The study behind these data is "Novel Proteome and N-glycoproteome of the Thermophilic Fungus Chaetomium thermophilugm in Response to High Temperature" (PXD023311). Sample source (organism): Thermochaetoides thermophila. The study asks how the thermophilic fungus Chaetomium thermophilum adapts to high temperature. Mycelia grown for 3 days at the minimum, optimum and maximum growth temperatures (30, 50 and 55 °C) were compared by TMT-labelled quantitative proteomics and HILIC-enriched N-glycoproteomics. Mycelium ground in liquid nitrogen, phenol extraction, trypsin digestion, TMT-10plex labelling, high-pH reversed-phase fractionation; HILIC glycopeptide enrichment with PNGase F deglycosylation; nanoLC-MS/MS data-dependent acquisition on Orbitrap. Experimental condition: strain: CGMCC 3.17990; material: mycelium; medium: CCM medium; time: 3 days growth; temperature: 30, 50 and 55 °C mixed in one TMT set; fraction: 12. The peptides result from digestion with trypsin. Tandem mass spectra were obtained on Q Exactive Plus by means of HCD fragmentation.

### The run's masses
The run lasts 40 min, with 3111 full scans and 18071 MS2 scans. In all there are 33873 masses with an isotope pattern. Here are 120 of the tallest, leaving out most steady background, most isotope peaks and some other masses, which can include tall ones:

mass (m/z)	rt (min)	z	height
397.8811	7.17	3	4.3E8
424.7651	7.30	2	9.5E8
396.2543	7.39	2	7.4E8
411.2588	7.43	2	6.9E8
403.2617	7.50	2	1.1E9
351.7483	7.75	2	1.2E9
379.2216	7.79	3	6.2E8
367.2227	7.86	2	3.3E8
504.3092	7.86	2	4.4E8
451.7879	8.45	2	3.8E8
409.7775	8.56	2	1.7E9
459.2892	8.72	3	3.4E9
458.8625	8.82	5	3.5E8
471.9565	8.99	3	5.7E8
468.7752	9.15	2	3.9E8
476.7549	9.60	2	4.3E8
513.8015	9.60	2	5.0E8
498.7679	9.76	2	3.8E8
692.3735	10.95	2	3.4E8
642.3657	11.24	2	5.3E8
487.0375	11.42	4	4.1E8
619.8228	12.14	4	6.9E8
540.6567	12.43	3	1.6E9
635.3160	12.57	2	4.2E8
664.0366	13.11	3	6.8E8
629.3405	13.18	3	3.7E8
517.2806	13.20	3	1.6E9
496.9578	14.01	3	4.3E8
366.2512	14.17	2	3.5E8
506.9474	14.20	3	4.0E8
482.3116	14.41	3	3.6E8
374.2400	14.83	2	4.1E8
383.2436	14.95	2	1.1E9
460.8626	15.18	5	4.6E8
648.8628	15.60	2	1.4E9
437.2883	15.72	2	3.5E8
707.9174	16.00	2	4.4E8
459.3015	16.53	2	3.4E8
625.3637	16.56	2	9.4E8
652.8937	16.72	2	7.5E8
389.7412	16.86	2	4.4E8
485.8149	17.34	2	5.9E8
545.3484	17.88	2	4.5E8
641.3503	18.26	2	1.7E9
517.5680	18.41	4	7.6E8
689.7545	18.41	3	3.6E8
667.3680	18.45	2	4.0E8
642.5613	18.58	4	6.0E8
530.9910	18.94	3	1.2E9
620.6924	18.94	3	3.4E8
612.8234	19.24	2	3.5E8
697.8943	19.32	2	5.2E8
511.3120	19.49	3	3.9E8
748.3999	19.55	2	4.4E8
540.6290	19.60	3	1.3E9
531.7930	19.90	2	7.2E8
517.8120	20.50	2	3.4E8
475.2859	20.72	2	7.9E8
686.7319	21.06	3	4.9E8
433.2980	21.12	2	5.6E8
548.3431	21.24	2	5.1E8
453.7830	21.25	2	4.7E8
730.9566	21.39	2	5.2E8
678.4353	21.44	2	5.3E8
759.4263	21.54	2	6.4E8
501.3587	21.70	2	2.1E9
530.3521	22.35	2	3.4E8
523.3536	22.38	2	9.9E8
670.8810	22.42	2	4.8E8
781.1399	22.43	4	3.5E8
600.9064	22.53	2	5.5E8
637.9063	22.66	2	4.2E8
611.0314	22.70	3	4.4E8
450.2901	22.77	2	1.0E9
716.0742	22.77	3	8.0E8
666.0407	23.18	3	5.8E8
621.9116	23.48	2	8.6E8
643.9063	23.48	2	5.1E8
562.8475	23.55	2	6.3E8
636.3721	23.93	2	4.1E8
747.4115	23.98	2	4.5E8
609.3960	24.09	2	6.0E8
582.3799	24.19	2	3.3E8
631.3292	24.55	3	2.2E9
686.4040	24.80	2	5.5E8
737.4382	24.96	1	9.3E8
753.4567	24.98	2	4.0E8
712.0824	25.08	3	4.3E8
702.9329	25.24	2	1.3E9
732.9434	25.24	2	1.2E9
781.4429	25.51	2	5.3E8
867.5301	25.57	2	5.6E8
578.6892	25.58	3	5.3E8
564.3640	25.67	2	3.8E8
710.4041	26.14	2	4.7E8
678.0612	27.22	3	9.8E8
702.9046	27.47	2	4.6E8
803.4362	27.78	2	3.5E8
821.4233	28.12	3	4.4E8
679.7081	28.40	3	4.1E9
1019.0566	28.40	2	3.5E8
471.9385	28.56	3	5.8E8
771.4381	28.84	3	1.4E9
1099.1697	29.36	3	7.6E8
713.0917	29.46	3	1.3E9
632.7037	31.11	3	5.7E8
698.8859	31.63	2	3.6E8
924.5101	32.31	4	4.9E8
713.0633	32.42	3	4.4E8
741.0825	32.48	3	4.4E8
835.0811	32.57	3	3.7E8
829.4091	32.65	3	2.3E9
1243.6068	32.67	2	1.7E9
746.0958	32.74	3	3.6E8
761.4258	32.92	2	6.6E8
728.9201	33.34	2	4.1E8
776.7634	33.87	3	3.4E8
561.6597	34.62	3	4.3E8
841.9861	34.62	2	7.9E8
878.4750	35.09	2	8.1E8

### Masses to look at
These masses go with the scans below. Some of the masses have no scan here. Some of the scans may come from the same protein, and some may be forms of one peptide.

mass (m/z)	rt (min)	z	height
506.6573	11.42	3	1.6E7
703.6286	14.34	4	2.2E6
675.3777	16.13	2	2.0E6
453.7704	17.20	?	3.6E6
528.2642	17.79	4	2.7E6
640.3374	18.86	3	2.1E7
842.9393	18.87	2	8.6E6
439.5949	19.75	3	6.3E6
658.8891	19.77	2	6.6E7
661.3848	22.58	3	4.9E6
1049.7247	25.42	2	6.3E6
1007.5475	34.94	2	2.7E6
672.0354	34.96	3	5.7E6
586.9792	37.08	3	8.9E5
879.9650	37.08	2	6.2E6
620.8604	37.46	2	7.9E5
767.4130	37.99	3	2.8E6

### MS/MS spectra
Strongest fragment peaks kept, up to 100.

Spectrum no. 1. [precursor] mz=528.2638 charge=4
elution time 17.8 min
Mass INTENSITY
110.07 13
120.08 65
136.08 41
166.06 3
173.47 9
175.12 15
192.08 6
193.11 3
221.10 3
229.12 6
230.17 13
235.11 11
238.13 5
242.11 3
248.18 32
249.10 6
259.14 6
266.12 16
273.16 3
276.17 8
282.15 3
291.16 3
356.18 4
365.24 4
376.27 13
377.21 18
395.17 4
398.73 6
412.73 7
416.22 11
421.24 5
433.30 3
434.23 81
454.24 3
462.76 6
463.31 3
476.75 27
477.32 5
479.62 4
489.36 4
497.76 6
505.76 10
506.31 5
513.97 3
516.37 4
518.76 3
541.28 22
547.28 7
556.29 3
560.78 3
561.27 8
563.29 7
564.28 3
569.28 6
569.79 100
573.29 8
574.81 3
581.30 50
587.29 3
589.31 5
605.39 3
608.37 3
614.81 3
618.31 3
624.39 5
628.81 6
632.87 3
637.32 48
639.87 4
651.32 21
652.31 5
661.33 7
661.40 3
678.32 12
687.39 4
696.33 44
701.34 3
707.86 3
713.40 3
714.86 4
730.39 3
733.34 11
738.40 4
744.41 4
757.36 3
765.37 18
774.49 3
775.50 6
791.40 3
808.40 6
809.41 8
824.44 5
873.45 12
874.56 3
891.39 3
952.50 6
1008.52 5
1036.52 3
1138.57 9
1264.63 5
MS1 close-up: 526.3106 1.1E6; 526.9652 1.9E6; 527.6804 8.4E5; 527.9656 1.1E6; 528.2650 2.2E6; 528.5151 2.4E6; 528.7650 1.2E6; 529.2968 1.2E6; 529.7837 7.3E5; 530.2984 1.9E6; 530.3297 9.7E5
ID: [+229.1629]-AH[+57.0215]ESLQEGYLDFGTTR (confidence 45%); [+229.1629]-AHE[+57.0215]SLQEGYLDFGTTR (confidence 25%)
Protein: Neutral ceramidase (CTHT_0041230, G0SA72, Chaetomium thermophilum), if the peptide is right
Labelled peaks, assuming the first:
- b8^2, 569.79
- y4, 434.23
- imm F, 120.08
- y5, 581.30
- y6, 696.33
- imm Y, 136.08
- b6^2, 476.75
- b7^2, 541.28
- b9^2, 651.32
- b11^2, 765.37
- y3, 377.21
- y1, 175.12
- imm H, 110.07
- intact tag, 230.17
- y6-H2O, 678.32
- y4-H2O, 416.22
- b8, 1138.57
- y2, 276.17
- b8-NH3^2, 561.27
- y7, 809.41
- b5^2, 412.73
- y5-H2O, 563.29
- y2-NH3, 259.14
- int. LD, 229.12
- b6, 952.50
- b5, 824.44
- b4^2, 356.18
- y5^2, 291.16
- b8-H2O^2, 560.78
- y5-H2O^2, 282.15
- b10^2, 707.86
- y7-H2O, 791.40
- y5-NH3, 564.28

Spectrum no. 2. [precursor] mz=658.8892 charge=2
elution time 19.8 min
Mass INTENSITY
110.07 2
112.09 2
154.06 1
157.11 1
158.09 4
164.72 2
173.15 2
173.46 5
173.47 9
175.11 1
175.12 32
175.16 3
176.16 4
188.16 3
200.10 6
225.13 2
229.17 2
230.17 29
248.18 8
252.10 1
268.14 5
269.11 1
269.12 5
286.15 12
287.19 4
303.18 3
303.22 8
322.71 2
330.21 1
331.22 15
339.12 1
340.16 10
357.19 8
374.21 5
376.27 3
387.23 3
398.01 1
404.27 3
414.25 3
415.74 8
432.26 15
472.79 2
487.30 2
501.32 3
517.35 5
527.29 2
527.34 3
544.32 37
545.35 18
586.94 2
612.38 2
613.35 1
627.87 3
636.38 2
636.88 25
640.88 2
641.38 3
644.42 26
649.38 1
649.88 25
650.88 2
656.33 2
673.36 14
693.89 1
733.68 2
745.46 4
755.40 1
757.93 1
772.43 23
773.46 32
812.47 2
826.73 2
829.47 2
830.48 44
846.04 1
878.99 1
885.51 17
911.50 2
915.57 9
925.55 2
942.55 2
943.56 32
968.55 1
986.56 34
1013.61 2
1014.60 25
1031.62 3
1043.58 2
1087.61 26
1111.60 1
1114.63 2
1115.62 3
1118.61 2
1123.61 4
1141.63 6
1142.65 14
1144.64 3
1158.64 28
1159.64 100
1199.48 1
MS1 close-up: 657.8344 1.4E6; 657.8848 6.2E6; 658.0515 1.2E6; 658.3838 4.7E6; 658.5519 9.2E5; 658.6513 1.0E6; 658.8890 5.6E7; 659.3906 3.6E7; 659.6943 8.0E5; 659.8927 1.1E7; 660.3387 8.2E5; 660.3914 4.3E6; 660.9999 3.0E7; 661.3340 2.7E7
ID: [+229.1629]-TTIVEGLAQR (confidence 99%)
Protein: Putative heat shock protein (CTHT_0022720, G0S4G4, Chaetomium thermophilum)
Labelled peaks:
- b6, 830.48
- y5, 544.32
- y9, 986.56
- b5, 773.46
- y1, 175.12
- b7, 943.56
- intact tag, 230.17
- b4, 644.42
- b8, 1014.60
- p-H2O^2, 649.88
- y7, 772.43
- y8, 885.51
- b1, 331.22
- b2, 432.26
- y6, 673.36
- b9, 1142.65
- y2-NH3, 286.15
- a7, 915.57
- y3-NH3, 357.19
- a1, 303.22
- int. AQ, 200.10
- a3, 517.35
- y3, 374.21
- y1-NH3, 158.09
- a5, 745.46
- y2, 303.18
- a2, 404.27
- b3-H2O, 527.34
- b2-H2O, 414.25
- imm R-NH3, 112.09
- b6-H2O, 812.47
- y4, 487.30
- b7-H2O, 925.55
- y5-NH3, 527.29
- y6-NH3, 656.33
- y1-H2O, 157.11
- y9-H2O, 968.55
- y7-NH3, 755.40

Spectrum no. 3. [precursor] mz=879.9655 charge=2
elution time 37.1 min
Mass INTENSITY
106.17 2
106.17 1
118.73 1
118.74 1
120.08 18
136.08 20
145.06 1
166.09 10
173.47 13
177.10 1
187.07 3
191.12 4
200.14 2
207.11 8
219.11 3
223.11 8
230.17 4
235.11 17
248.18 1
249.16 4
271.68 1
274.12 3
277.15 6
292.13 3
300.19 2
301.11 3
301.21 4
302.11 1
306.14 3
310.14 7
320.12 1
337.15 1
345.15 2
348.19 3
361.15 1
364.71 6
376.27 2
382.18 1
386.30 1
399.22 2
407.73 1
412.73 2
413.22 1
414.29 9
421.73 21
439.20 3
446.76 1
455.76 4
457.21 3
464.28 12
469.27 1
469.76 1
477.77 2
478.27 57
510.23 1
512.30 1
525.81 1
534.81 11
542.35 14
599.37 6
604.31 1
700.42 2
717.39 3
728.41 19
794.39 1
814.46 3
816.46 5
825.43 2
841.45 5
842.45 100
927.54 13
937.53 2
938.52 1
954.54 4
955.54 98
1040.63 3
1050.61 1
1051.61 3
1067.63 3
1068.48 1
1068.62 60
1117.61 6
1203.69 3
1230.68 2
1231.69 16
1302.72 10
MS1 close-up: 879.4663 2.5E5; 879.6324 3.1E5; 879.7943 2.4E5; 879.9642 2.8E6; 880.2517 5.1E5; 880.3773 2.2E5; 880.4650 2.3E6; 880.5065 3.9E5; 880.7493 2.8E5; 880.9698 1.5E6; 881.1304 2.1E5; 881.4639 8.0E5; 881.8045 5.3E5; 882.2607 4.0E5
ID: [+229.1629]-AIQGENIIYAFSGF (confidence 99%)
Protein: 40S ribosomal protein S21-like protein (CTHT_0074200, G0SI21, Chaetomium thermophilum)
Labelled peaks:
- b6, 842.45
- b7, 955.54
- b8, 1068.62
- imm Y, 136.08
- b5, 728.41
- imm F, 120.08
- int. YA, 235.11
- b9, 1231.69
- b3, 542.35
- a7, 927.54
- y1, 166.09
- b10, 1302.72
- b2, 414.29
- y2, 223.11
- int. YA-CO, 207.11
- y3, 310.14
- b4, 599.37
- int. IY, 277.15
- int. AF-CO, 191.12
- intact tag, 230.17
- b1, 301.21
- int. IY-CO, 249.16
- int. AF, 219.11
- a6, 814.46
- y4, 457.21
- a9, 1203.69
- int. IYA, 348.19
- int. AFS, 306.14
- b8-NH3, 1051.61
- y4-H2O, 439.20
- int. GEN, 301.11
- a8, 1040.63
- y3-H2O, 292.13
- int. GE, 187.07
- a5, 700.42
- b7-H2O, 937.53
- b6-NH3, 825.43
- y5-H2O, 510.23
- int. YAF, 382.18
- b8-H2O, 1050.61
- int. SG, 145.06
- b7-NH3, 938.52
- a2, 386.30

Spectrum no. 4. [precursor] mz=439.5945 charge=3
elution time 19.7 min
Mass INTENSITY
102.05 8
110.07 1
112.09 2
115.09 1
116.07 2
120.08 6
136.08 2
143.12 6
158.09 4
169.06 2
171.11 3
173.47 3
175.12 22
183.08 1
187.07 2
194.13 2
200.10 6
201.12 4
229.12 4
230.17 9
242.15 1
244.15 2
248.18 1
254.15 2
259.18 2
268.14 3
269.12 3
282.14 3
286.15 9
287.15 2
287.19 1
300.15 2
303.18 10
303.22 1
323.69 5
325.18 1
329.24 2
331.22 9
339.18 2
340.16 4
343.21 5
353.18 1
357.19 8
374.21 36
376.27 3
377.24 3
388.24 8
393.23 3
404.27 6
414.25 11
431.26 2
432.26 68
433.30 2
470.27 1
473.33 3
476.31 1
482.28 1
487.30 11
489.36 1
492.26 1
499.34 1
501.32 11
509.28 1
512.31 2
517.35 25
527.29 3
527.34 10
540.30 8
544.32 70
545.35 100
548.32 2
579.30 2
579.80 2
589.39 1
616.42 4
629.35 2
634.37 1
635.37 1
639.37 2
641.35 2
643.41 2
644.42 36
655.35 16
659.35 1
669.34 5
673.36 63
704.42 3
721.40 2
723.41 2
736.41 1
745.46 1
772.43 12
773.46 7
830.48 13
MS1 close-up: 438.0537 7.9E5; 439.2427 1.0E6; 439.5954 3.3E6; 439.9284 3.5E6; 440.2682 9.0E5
The same neutral mass as scan 2, in a different charge state and at about the same time. Shared peaks include scan 2's b6, y1, y2, y3, y4, y5, y6 and y7.
ID: [+229.1629]-TTIVEGLAQR (confidence 99%)
Protein: Putative heat shock protein (CTHT_0022720, G0S4G4, Chaetomium thermophilum)
Labelled peaks:
- b3, 545.35
- y5, 544.32
- b2, 432.26
- y6, 673.36
- b4, 644.42
- y3, 374.21
- a3, 517.35
- y1, 175.12
- y6-H2O, 655.35
- b6, 830.48
- y7, 772.43
- b2-H2O, 414.25
- y4, 487.30
- b3-H2O, 527.34
- y2, 303.18
- b1, 331.22
- intact tag, 230.17
- y2-NH3, 286.15
- imm E, 102.05
- y3-NH3, 357.19
- b5, 773.46
- a2, 404.27
- int. GL-CO, 143.12
- int. AQ, 200.10
- a4, 616.42
- int. VE, 229.12
- int. VE-CO, 201.12
- y1-NH3, 158.09
- int. EGL-H2O, 282.14
- y5-NH3, 527.29
- int. GL, 171.11
- imm R-NH3, 112.09
- int. EG, 187.07
- int. EGL, 300.15
- int. EG-H2O, 169.06
- y4^2, 244.15
- a1, 303.22
- int. GLA, 242.15
- a5, 745.46
- y4-NH3, 470.27

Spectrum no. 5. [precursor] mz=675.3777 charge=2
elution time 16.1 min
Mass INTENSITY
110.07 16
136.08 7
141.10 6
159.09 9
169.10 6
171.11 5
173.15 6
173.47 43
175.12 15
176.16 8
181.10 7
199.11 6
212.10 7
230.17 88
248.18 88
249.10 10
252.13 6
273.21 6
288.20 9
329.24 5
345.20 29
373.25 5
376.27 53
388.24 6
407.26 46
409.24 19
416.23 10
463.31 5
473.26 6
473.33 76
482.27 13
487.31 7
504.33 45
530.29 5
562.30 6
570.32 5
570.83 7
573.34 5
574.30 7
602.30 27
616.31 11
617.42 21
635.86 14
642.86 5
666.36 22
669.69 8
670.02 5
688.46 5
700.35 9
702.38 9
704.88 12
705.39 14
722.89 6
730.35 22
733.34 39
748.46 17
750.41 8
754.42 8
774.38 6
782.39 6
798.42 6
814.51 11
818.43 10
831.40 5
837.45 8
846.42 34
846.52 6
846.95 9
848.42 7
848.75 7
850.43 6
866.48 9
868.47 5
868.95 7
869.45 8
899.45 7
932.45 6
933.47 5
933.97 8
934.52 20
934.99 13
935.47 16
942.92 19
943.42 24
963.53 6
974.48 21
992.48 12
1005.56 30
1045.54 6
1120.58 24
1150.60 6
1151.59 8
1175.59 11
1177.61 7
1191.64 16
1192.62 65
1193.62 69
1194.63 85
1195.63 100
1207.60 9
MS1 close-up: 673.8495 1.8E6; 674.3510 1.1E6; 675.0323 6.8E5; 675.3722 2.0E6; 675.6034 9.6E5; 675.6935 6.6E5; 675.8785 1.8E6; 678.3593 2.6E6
ID: [+229.1629]-N[+0.9840]AGEMIQK[+229.1629] (confidence 99%)
Protein: ATP synthase subunit gamma (CTHT_0057740, G0SCM3, Chaetomium thermophilum)
Labelled peaks:
- intact tag, 230.17
- y1, 376.27
- y2, 504.33
- b5, 733.34
- b6, 846.42
- y7, 1005.56
- b1, 345.20
- b4, 602.30
- b7, 974.48
- y3, 617.42
- y6, 934.52
- y4, 748.46
- b2, 416.23
- a6, 818.43
- y2-NH3, 487.31
- a4, 574.30
- a2, 388.24
- b3, 473.26

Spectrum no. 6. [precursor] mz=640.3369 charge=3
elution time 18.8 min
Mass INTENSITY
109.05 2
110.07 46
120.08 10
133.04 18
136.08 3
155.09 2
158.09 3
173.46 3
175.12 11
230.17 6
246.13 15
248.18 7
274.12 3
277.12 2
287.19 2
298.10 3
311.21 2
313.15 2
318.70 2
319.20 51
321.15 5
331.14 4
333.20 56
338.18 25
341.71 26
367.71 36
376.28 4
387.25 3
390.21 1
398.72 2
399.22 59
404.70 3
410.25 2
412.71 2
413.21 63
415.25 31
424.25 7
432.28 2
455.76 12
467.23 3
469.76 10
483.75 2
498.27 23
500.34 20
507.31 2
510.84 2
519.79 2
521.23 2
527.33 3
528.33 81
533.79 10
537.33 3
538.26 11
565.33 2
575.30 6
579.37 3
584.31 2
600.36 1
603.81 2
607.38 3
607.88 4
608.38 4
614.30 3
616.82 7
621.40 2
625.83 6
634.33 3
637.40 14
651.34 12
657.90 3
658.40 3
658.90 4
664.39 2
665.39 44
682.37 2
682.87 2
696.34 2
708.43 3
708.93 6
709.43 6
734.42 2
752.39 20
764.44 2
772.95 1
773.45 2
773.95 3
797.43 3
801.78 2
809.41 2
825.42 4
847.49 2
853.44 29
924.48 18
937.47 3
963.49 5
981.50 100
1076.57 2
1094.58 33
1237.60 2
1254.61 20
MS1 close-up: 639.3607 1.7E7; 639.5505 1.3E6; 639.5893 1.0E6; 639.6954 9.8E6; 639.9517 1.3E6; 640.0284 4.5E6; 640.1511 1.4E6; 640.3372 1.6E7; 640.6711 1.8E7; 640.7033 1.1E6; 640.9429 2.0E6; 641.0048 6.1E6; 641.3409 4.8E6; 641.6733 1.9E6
ID: [+229.1629]-GQLHC[+57.0215]IGATTLAEYR (confidence 99%)
Protein: Putative heat shock protein (CTHT_0022720, G0S4G4, Chaetomium thermophilum)
Labelled peaks:
- y9, 981.50
- b3, 528.33
- b5^2, 413.21
- b4^2, 333.20
- imm H, 110.07
- b4, 665.39
- y10, 1094.58
- b2, 415.25
- y7, 853.44
- y2, 338.18
- b7^2, 498.27
- y11, 1254.61
- y6, 752.39
- a3, 500.34
- y8, 924.48
- imm C(cam), 133.04
- int. C[+57.0215]I-CO, 246.13
- a4, 637.40
- y5, 651.34
- y1, 175.12
- y4, 538.26
- b6^2, 469.76
- b8^2, 533.79
- b10-H2O^2, 625.83
- intact tag, 230.17
- b9-H2O^2, 575.30
- y9-H2O, 963.49
- y2-NH3, 321.15
- b5, 825.42
- int. C[+57.0215]IG, 331.14
- int. HC[+57.0215], 298.10
- b5-NH3^2, 404.70
- a2, 387.25
- y1-NH3, 158.09
- imm Y, 136.08
- int. C[+57.0215]I, 274.12
- y3, 467.23
- a5, 797.43
- y12^2, 696.34
- b9^2, 584.31
- y10-H2O, 1076.57
- b11-H2O^2+i, 682.87
- b1, 287.19
- y4-NH3, 521.23
- b11-H2O^2, 682.37

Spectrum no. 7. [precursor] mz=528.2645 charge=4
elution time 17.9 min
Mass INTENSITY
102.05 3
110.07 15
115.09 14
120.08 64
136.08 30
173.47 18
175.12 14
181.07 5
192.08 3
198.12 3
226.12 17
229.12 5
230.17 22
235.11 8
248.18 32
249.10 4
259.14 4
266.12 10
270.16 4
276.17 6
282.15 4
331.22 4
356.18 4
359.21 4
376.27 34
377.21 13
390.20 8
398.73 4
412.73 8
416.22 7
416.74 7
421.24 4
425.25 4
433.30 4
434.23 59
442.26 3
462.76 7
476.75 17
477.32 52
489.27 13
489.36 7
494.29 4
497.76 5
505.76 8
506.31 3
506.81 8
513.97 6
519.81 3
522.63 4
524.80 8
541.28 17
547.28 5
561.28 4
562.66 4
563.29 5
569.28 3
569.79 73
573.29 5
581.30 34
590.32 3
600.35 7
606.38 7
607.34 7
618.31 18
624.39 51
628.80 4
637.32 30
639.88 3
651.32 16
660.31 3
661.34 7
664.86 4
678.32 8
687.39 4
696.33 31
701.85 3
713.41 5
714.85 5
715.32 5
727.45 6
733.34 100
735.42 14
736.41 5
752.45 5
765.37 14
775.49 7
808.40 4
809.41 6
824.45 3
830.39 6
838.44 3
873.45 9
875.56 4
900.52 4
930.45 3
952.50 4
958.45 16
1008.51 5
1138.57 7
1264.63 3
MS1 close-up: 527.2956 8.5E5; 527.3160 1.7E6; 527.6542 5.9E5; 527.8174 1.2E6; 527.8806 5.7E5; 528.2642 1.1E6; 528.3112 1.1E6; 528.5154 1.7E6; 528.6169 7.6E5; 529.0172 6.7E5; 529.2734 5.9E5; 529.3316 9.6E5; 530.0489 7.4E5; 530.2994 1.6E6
ID: [+229.1629]-AH[+57.0215]ESLQEGYLDFGTTR (confidence 45%); [+229.1629]-AHE[+57.0215]SLQEGYLDFGTTR (confidence 25%)
Protein: Neutral ceramidase (CTHT_0041230, G0SA72, Chaetomium thermophilum), if the peptide is right
Labelled peaks, assuming the first:
- b8^2, 569.79
- imm F, 120.08
- y4, 434.23
- y5, 581.30
- y6, 696.33
- imm Y, 136.08
- intact tag, 230.17
- b7^2, 541.28
- b6^2, 476.75
- b9^2, 651.32
- imm H, 110.07
- y1, 175.12
- b11^2, 765.37
- y3, 377.21
- y6-H2O, 678.32
- b5^2, 412.73
- y4-H2O, 416.22
- b8, 1138.57
- y2, 276.17
- b12-NH3^2, 830.39
- y7, 809.41
- y5-H2O, 563.29
- int. LD, 229.12
- b8-NH3^2, 561.28
- y2-NH3, 259.14
- y5-H2O^2, 282.15
- b4^2, 356.18
- b6, 952.50
- b5, 824.45
- imm E, 102.05

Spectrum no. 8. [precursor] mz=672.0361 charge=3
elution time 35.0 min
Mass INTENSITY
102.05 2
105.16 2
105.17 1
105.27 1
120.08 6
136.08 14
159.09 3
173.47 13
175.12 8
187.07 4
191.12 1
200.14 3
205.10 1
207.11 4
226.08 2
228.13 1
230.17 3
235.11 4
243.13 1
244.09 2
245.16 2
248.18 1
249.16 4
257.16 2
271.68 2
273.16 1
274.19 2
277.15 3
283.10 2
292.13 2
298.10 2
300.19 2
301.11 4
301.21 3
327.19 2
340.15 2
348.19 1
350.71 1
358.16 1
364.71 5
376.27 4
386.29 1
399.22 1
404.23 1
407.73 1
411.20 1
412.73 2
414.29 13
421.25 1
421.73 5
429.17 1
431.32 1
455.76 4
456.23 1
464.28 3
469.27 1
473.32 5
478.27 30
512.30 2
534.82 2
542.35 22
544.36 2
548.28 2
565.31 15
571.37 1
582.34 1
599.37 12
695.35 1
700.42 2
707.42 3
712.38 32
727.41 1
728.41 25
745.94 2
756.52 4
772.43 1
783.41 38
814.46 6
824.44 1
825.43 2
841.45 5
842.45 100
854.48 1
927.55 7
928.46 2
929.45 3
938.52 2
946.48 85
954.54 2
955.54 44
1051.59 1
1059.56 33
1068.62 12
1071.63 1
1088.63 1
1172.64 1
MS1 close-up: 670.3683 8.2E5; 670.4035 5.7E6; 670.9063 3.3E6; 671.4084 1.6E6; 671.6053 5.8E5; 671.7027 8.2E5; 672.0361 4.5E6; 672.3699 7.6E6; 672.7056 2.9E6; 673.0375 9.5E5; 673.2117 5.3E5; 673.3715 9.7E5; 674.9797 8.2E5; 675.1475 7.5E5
Relative to scan 3, this peptide measures about 255.17 Da heavier. Recurring here: scan 3's b1, b2, b3, b4, b5, b6, b7 and b8. Moved by the same mass: scan 3's y1 to 421.25 (y3 here), y2 to 478.27 (y4 here), y3 to 565.31 (y5 here), y4 to 712.38 (y6 here).
ID: [+229.1629]-AIQGENIIYAFSGFVR (confidence 99%)
Protein: 40S ribosomal protein S21-like protein (CTHT_0074200, G0SI21, Chaetomium thermophilum)
Labelled peaks:
- b6, 842.45
- y8, 946.48
- b7, 955.54
- y7, 783.41
- y9, 1059.56
- y6, 712.38
- y4, 478.27
- b5, 728.41
- b3, 542.35
- y5, 565.31
- imm Y, 136.08
- b2, 414.29
- b4, 599.37
- b8, 1068.62
- y1, 175.12
- a7, 927.55
- a6, 814.46
- imm F, 120.08
- int. GEN, 301.11
- int. IY-CO, 249.16
- int. YA, 235.11
- int. YA-CO, 207.11
- int. GE, 187.07
- int. NI-CO, 200.14
- b1, 301.21
- intact tag, 230.17
- y8-NH3, 929.45
- int. IY, 277.15
- int. FSG, 292.13
- a5, 700.42
- imm E, 102.05
- y2-NH3, 257.16
- int. EN, 244.09
- y5-NH3, 548.28
- b7-NH3, 938.52
- int. GEN-H2O, 283.10
- y2, 274.19
- y8-H2O, 928.46
- b6-NH3, 825.43
- int. EN-H2O, 226.08
- b8-NH3, 1051.59
- y6-NH3, 695.35
- y10, 1172.64
- int. NI, 228.13
- b4-NH3, 582.34
- int. IYA, 348.19
- y3-NH3, 404.23
- int. QGEN, 429.17
- y3, 421.25
- a2, 386.29
- b6-H2O, 824.44
- int. GF, 205.10

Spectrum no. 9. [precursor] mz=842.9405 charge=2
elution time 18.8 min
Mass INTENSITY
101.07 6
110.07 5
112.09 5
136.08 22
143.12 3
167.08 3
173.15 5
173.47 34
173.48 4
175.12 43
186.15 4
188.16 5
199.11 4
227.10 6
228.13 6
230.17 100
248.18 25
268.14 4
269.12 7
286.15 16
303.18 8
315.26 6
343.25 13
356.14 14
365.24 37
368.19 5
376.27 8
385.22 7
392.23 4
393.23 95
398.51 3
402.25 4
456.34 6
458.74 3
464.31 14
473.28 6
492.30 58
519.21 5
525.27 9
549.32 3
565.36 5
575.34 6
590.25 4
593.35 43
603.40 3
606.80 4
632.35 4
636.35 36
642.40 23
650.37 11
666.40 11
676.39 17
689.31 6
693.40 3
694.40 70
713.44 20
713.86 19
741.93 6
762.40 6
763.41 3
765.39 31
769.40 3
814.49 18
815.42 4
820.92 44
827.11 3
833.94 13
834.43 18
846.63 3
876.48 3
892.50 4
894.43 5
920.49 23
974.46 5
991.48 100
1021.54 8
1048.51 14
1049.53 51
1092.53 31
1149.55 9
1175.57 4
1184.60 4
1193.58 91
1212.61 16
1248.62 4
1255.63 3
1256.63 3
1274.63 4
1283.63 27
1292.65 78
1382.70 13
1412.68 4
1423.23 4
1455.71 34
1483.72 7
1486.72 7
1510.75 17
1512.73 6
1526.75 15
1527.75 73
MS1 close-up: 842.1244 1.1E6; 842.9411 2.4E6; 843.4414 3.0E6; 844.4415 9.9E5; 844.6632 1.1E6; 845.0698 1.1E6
ID: [+229.1629]-YVTTPEEYAVQR (confidence 99%)
Protein: Neutral ceramidase (CTHT_0041230, G0SA72, Chaetomium thermophilum)
Labelled peaks:
- intact tag, 230.17
- y8, 991.48
- b1, 393.23
- y10, 1193.58
- y11, 1292.65
- b4, 694.40
- b2, 492.30
- b7, 1049.53
- y1, 175.12
- b3, 593.35
- a1, 365.24
- y5, 636.35
- y9, 1092.53
- y6, 765.39
- b9, 1283.63
- b6, 920.49
- imm Y, 136.08
- p-H2O^2+i, 834.43
- b4-H2O, 676.39
- b8, 1212.61
- y2-NH3, 286.15
- int. PEE, 356.14
- a2, 464.31
- p-H2O^2, 833.94
- b10, 1382.70
- a4, 666.40
- y2, 303.18
- a7, 1021.54
- y3-NH3, 385.22
- int. PE, 227.10
- y4, 473.28
- imm Q, 101.07
- int. VQ, 228.13
- b3-H2O, 575.34
- int. PEEYAV, 689.31
- y8-NH3, 974.46
- imm R-NH3, 112.09
- y7, 894.43
- int. PEEY, 519.21
- a3, 565.36
- int. TP, 199.11
- y10-H2O, 1175.57
- int. PEEYA, 590.25
- y3, 402.25
- a8, 1184.60
- y11-H2O, 1274.63
- a6, 892.50

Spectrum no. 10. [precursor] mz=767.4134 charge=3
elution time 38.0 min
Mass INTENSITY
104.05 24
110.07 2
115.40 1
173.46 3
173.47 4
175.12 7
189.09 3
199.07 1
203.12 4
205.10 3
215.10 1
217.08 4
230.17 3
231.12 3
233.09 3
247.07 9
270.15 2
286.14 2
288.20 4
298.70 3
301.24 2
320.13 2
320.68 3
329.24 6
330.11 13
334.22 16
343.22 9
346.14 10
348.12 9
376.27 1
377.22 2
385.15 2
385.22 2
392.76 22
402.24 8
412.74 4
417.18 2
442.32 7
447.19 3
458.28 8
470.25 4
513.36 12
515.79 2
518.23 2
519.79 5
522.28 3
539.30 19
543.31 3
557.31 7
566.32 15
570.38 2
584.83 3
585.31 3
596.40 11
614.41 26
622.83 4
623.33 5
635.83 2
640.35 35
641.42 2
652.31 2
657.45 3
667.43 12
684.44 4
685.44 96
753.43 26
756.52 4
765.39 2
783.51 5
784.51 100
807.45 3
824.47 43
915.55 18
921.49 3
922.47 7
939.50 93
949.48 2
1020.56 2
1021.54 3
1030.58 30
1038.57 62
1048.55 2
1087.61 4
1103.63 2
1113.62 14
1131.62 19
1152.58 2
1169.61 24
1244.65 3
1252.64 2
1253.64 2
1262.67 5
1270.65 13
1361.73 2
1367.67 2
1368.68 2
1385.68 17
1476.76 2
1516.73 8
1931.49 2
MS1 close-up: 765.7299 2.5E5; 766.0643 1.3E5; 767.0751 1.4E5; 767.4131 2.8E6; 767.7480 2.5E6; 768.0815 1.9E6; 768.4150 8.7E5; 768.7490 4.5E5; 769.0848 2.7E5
ID: [+229.1629]-VLATAVMDTMVDALTHNLR (confidence 99%)
Protein: Armadillo-like helical domain-containing protein (CTHT_0000950, G0RYX8, Chaetomium thermophilum)
Labelled peaks:
- b6, 784.51
- b5, 685.44
- y8, 939.50
- y9, 1038.57
- y7, 824.47
- y5, 640.35
- b8, 1030.58
- b4, 614.41
- y6, 753.43
- imm M, 104.05
- y10, 1169.61
- b9, 1131.62
- y4, 539.30
- b7, 915.55
- y12, 1385.68
- b9-H2O, 1113.62
- int. MDT-H2O, 330.11
- y11, 1270.65
- b5-H2O, 667.43
- b3, 513.36
- b4-H2O, 596.40
- int. VMD, 346.14
- int. MD, 247.07
- int. MDT, 348.12
- y3, 402.24
- y13, 1516.73
- y8-NH3, 922.47
- b2, 442.32
- y1, 175.12
- b1, 329.24
- y9^2, 519.79
- b10, 1262.67
- y5-NH3, 623.33
- y8^2, 470.25
- y7^2, 412.74
- int. VM-CO, 203.12
- int. DT, 217.08
- a6, 756.52
- y2, 288.20
- int. TM, 233.09
- y8-H2O, 921.49
- intact tag, 230.17
- b10-H2O, 1244.65
- y9-NH3, 1021.54
- y10^2, 585.31
- a5, 657.45
- y7-NH3, 807.45
- y4-NH3, 522.28
- y5^2, 320.68
- int. DT-CO, 189.09
- int. VM, 231.12
- int. VMDT, 447.19
- int. TM-CO, 205.10
- imm H, 110.07
- y9-H2O, 1020.56
- y4^2, 270.15
- y3-NH3, 385.22
- y6^2, 377.22
- y12-H2O+i, 1368.68
- a9, 1103.63
- int. VDA, 286.14
- b12, 1476.76
- a1, 301.24
- int. AVMD, 417.18
- y11^2, 635.83
- y11-NH3, 1253.64
- y12-H2O, 1367.67
- y11-H2O, 1252.64
- b11, 1361.73
- y10-NH3, 1152.58
- int. DT-H2O, 199.07
- int. VD, 215.10

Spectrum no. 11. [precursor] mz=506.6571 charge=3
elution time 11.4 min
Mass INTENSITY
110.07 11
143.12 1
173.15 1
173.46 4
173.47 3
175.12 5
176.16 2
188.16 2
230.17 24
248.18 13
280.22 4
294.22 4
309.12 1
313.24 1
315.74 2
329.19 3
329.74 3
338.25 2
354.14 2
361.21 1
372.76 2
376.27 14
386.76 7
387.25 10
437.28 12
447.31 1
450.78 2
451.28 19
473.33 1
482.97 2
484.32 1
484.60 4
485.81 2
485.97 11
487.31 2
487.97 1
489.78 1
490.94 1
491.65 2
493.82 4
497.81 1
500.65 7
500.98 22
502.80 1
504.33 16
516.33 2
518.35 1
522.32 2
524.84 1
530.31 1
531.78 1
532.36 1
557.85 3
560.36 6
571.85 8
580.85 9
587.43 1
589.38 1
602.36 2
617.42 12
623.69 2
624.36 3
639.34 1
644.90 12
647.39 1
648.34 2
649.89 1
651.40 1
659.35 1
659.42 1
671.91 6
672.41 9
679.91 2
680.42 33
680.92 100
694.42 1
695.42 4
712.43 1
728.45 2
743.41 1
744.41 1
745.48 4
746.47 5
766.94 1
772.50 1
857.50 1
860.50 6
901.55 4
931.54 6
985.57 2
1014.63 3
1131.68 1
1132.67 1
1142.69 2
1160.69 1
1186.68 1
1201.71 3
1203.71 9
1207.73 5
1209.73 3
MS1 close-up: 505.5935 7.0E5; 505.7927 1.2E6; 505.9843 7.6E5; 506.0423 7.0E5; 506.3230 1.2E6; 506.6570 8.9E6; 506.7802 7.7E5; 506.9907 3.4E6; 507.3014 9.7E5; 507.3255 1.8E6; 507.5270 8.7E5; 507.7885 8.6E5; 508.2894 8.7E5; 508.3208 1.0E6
ID: [+229.1629]-K[+229.1629]ANELQK[+229.1629] (confidence 99%)
Protein: Putative heat shock protein (CTHT_0022720, G0S4G4, Chaetomium thermophilum)
Labelled peaks:
- intact tag, 230.17
- p-NH3^3, 500.98
- b4^2, 451.28
- y2, 504.33
- y1, 376.27
- y3, 617.42
- b6^2, 571.85
- p-H2O^3, 500.65
- b3^2, 386.76
- y6, 931.54
- y5, 860.50
- y4, 746.47
- b4, 901.55
- b1^2, 294.22
- b5, 1014.63
- b2^2, 329.74
- y2-NH3, 487.31
- b6, 1142.69
- y4-H2O, 728.45
- b1, 587.43
- b3, 772.50

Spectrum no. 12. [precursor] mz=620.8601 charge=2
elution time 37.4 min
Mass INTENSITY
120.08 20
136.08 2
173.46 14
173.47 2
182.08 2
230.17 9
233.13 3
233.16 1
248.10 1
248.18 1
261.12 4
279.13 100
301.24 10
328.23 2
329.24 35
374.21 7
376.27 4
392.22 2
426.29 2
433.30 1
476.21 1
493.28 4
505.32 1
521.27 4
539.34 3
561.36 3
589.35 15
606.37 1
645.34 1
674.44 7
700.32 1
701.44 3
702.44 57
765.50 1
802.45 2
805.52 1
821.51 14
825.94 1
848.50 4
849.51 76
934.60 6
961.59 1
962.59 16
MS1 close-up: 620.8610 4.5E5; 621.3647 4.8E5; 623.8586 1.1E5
ID: [+229.1629]-VPYLFIPY (confidence 99%)
Protein: Delta(24(24(1)))-sterol reductase (CTHT_0066940, G0SGN2, Chaetomium thermophilum)
Labelled peaks:
- y2, 279.13
- b5, 849.51
- b4, 702.44
- b1, 329.24
- imm F, 120.08
- b6, 962.59
- b3, 589.35
- a5, 821.51
- a1, 301.24
- intact tag, 230.17
- a4, 674.44
- y3-H2O, 374.21
- a6, 934.60
- y2-H2O, 261.12
- y4-H2O, 521.27
- a3, 561.36
- y3, 392.22
- b2, 426.29
- y1, 182.08
- imm Y, 136.08

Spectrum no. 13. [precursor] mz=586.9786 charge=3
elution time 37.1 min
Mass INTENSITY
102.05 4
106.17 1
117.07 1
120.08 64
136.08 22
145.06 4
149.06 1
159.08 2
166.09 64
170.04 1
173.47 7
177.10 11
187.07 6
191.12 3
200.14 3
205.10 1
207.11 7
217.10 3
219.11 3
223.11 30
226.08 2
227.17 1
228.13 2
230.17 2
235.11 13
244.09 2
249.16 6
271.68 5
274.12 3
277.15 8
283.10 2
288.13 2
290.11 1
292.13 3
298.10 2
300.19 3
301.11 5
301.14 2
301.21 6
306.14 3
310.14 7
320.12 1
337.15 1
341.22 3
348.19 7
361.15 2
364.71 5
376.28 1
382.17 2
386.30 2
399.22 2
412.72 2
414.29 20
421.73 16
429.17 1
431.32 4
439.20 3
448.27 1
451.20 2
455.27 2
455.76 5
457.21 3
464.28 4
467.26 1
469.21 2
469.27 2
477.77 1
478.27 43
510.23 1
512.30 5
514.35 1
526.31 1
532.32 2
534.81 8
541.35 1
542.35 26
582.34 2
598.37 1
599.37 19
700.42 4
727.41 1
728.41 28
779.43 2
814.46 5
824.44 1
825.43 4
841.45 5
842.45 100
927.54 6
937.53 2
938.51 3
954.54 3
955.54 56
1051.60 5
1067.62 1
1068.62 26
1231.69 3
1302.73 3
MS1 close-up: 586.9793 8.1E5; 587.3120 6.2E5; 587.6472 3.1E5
Same neutral mass as scan 3, at another charge and at about the same time. The peaks in common include scan 3's b7, b8, b9, b10, y1, y2, y3 and y4.
ID: [+229.1629]-AIQGENIIYAFSGF (confidence 99%)
Protein: 40S ribosomal protein S21-like protein (CTHT_0074200, G0SI21, Chaetomium thermophilum)
Labelled peaks:
- b6, 842.45
- imm F, 120.08
- y1, 166.09
- b7, 955.54
- y2, 223.11
- b5, 728.41
- b3, 542.35
- b8, 1068.62
- imm Y, 136.08
- b2, 414.29
- b4, 599.37
- int. YA, 235.11
- int. IY, 277.15
- int. IYA, 348.19
- int. YA-CO, 207.11
- y3, 310.14
- b1, 301.21
- int. GE, 187.07
- a7, 927.54
- int. IY-CO, 249.16
- int. GEN, 301.11
- a6, 814.46
- b8-NH3, 1051.60
- a5, 700.42
- b6-NH3, 825.43
- int. SG, 145.06
- imm E, 102.05
- int. NI-CO, 200.14
- b7-NH3, 938.51
- b9, 1231.69
- y3-H2O, 292.13
- int. AF, 219.11
- int. AF-CO, 191.12
- y4-H2O, 439.20
- y4, 457.21
- int. AFS, 306.14
- b10, 1302.73
- int. NII, 341.22
- b4-NH3, 582.34
- int. NI, 228.13
- intact tag, 230.17
- int. YAF, 382.17
- a2, 386.30
- int. EN, 244.09
- int. GE-CO, 159.08
- int. AFS-H2O, 288.13
- int. EN-H2O, 226.08
- b7-H2O, 937.53
- int. GEN-H2O, 283.10
- int. YAFS, 469.21
- int. SG-CO, 117.07
- b6-H2O, 824.44
- int. II, 227.17
- y5-H2O, 510.23
- y2-H2O, 205.10
- int. QGEN, 429.17
- a3, 514.35

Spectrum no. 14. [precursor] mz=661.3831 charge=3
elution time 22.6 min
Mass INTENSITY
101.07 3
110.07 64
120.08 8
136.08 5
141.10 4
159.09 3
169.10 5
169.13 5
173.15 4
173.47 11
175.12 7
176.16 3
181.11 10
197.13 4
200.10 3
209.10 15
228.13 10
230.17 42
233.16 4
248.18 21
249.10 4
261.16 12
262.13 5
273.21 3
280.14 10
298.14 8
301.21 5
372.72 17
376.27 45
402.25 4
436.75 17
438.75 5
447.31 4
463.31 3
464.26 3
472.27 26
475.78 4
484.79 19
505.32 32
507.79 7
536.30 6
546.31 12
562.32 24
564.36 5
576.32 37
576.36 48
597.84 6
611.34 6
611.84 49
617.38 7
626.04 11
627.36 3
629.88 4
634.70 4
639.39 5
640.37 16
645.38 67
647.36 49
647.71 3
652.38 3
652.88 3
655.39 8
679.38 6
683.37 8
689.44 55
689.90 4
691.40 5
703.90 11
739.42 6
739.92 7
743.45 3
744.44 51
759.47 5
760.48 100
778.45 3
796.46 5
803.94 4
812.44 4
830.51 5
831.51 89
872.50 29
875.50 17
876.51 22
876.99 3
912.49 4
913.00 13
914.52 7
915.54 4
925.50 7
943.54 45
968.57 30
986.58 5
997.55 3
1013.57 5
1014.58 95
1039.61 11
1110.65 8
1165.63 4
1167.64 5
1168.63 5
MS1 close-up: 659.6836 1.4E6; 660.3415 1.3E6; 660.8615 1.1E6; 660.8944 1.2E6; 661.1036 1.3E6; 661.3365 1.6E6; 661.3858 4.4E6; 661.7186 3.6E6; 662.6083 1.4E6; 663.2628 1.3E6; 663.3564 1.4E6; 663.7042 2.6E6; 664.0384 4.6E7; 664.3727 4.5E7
ID: [+229.1629]-ATGSVVQAAHAALAEK[+229.1629] (confidence 99%)
Protein: Uncharacterized protein (CTHT_0007400, G0RYP3, Chaetomium thermophilum)
Labelled peaks:
- y5, 760.48
- b9, 1014.58
- y6, 831.51
- b5, 645.38
- imm H, 110.07
- y4, 689.44
- b6, 744.44
- b11^2, 611.84
- b12^2, 647.36
- y3, 576.36
- y1, 376.27
- b8, 943.54
- intact tag, 230.17
- b10^2, 576.32
- y2, 505.32
- y7, 968.57
- b7, 872.50
- y7^2, 484.79
- int. AH, 209.10
- b4, 546.31
- b13^2, 703.90
- y8, 1039.61
- int. AAH, 280.14
- int. AH-CO, 181.11
- int. VQ, 228.13
- y9, 1110.65
- p-H2O^3, 655.39
- a5, 617.38
- b14^2+i, 739.92
- y10-NH3^2, 611.34
- b14^2, 739.42
- a9, 986.58
- b1, 301.21
- y7-H2O^2, 475.78
- b15^2, 803.94
- b2, 402.25
- a8, 915.54
- a1, 273.21
- imm Q, 101.07
- b9-NH3, 997.55
- int. QA, 200.10
- b5-H2O, 627.36
- y5-NH3, 743.45

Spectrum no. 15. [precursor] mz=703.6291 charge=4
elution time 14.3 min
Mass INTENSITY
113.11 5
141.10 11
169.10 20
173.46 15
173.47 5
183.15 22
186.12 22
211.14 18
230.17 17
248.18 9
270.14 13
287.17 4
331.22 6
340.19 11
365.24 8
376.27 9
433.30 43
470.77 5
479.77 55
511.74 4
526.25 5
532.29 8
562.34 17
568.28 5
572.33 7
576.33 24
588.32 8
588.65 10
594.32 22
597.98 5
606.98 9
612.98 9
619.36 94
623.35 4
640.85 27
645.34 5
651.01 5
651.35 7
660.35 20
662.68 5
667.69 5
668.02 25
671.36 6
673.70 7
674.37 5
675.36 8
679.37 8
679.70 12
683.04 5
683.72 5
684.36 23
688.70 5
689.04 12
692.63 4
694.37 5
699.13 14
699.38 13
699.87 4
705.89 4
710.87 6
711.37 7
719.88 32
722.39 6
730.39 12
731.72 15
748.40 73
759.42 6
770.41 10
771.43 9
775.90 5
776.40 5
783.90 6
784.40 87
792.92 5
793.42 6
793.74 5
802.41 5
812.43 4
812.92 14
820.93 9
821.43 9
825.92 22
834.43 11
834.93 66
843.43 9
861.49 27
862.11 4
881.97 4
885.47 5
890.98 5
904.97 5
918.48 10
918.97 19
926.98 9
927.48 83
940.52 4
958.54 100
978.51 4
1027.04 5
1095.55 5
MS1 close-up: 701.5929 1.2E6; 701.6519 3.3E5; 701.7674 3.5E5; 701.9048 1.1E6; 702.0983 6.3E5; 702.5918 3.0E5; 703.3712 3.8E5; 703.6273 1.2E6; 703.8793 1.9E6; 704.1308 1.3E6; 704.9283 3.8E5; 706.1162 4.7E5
ID: [+229.1629]-TSNQVYE[+57.0215]SAETK[+229.1629]PLEGEGK[+229.1629] (confidence 35%); [+229.1629]-TSNQVYESAE[+57.0215]TK[+229.1629]PLEGEGK[+229.1629] (confidence 35%)
Protein: ATP synthase subunit gamma (CTHT_0057740, G0SCM3, Chaetomium thermophilum), if the peptide is right
Labelled peaks, assuming the first:
- y7, 958.54
- y4, 619.36
- b12^2, 927.48
- y5, 748.40
- y7^2, 479.77
- y2, 433.30
- y6, 861.49
- int. PL-CO, 183.15
- b4, 660.35
- b12-NH3^2, 918.97
- int. PL, 211.14
- y3, 562.34
- intact tag, 230.17
- p-H2O^4, 699.13
- p-H2O^4+i, 699.38
- y5-H2O, 730.39
- int. PLE, 340.19
- b12-H2O^2, 918.48
- y1, 376.27
- b3, 532.29
- b5, 759.42
- b1, 331.22
- y7-H2O^2, 470.77
- y14^2, 1027.04
- int. PLEGE, 526.25
- y7-H2O, 940.52

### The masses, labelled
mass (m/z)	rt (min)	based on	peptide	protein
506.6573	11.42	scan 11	[+229.1629]-K[+229.1629]ANELQK[+229.1629]	Putative heat shock protein (G0S4G4)
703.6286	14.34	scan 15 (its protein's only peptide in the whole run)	[+229.1629]-TSNQVYE[+57.0215]SAETK[+229.1629]PLEGEGK[+229.1629] (only a guess)	ATP synthase subunit gamma (G0SCM3), if the peptide is right (rests on one peptide)
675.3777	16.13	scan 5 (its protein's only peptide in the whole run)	[+229.1629]-N[+0.9840]AGEMIQK[+229.1629]	ATP synthase subunit gamma (G0SCM3) (rests on one peptide)
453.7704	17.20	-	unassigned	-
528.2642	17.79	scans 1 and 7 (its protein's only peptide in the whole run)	[+229.1629]-AH[+57.0215]ESLQEGYLDFGTTR (only a guess)	Neutral ceramidase (G0SA72), if the peptide is right (rests on one peptide)
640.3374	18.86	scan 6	[+229.1629]-GQLHC[+57.0215]IGATTLAEYR	Putative heat shock protein (G0S4G4)
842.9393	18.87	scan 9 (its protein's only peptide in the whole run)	[+229.1629]-YVTTPEEYAVQR	Neutral ceramidase (G0SA72) (rests on one peptide)
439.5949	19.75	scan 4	[+229.1629]-TTIVEGLAQR	Putative heat shock protein (G0S4G4)
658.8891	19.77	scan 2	[+229.1629]-TTIVEGLAQR	Putative heat shock protein (G0S4G4)
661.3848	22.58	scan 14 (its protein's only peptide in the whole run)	[+229.1629]-ATGSVVQAAHAALAEK[+229.1629]	Uncharacterized protein (G0RYP3) (rests on one peptide)
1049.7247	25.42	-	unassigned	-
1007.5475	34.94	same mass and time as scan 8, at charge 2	[+229.1629]-AIQGENIIYAFSGFVR	40S ribosomal protein S21-like protein (G0SI21)
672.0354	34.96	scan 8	[+229.1629]-AIQGENIIYAFSGFVR	40S ribosomal protein S21-like protein (G0SI21)
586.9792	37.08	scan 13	[+229.1629]-AIQGENIIYAFSGF	40S ribosomal protein S21-like protein (G0SI21)
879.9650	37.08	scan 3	[+229.1629]-AIQGENIIYAFSGF	40S ribosomal protein S21-like protein (G0SI21)
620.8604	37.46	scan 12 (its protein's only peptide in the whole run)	[+229.1629]-VPYLFIPY	Delta(24(24(1)))-sterol reductase (G0SGN2) (rests on one peptide)
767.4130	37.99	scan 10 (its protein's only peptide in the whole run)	[+229.1629]-VLATAVMDTMVDALTHNLR	Armadillo-like helical domain-containing protein (G0RYX8) (rests on one peptide)

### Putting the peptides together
- Scans 2, 4, 6 and 11: 3 peptides of Putative heat shock protein (CTHT_0022720, G0S4G4, Chaetomium thermophilum). These scans cover residues 108-114, 230-239 and 324-338 of its 926 residues.
- Scans 3, 8 and 13: 2 peptides of 40S ribosomal protein S21-like protein (CTHT_0074200, G0SI21, Chaetomium thermophilum). These scans cover residues 45-60 of its 98 residues.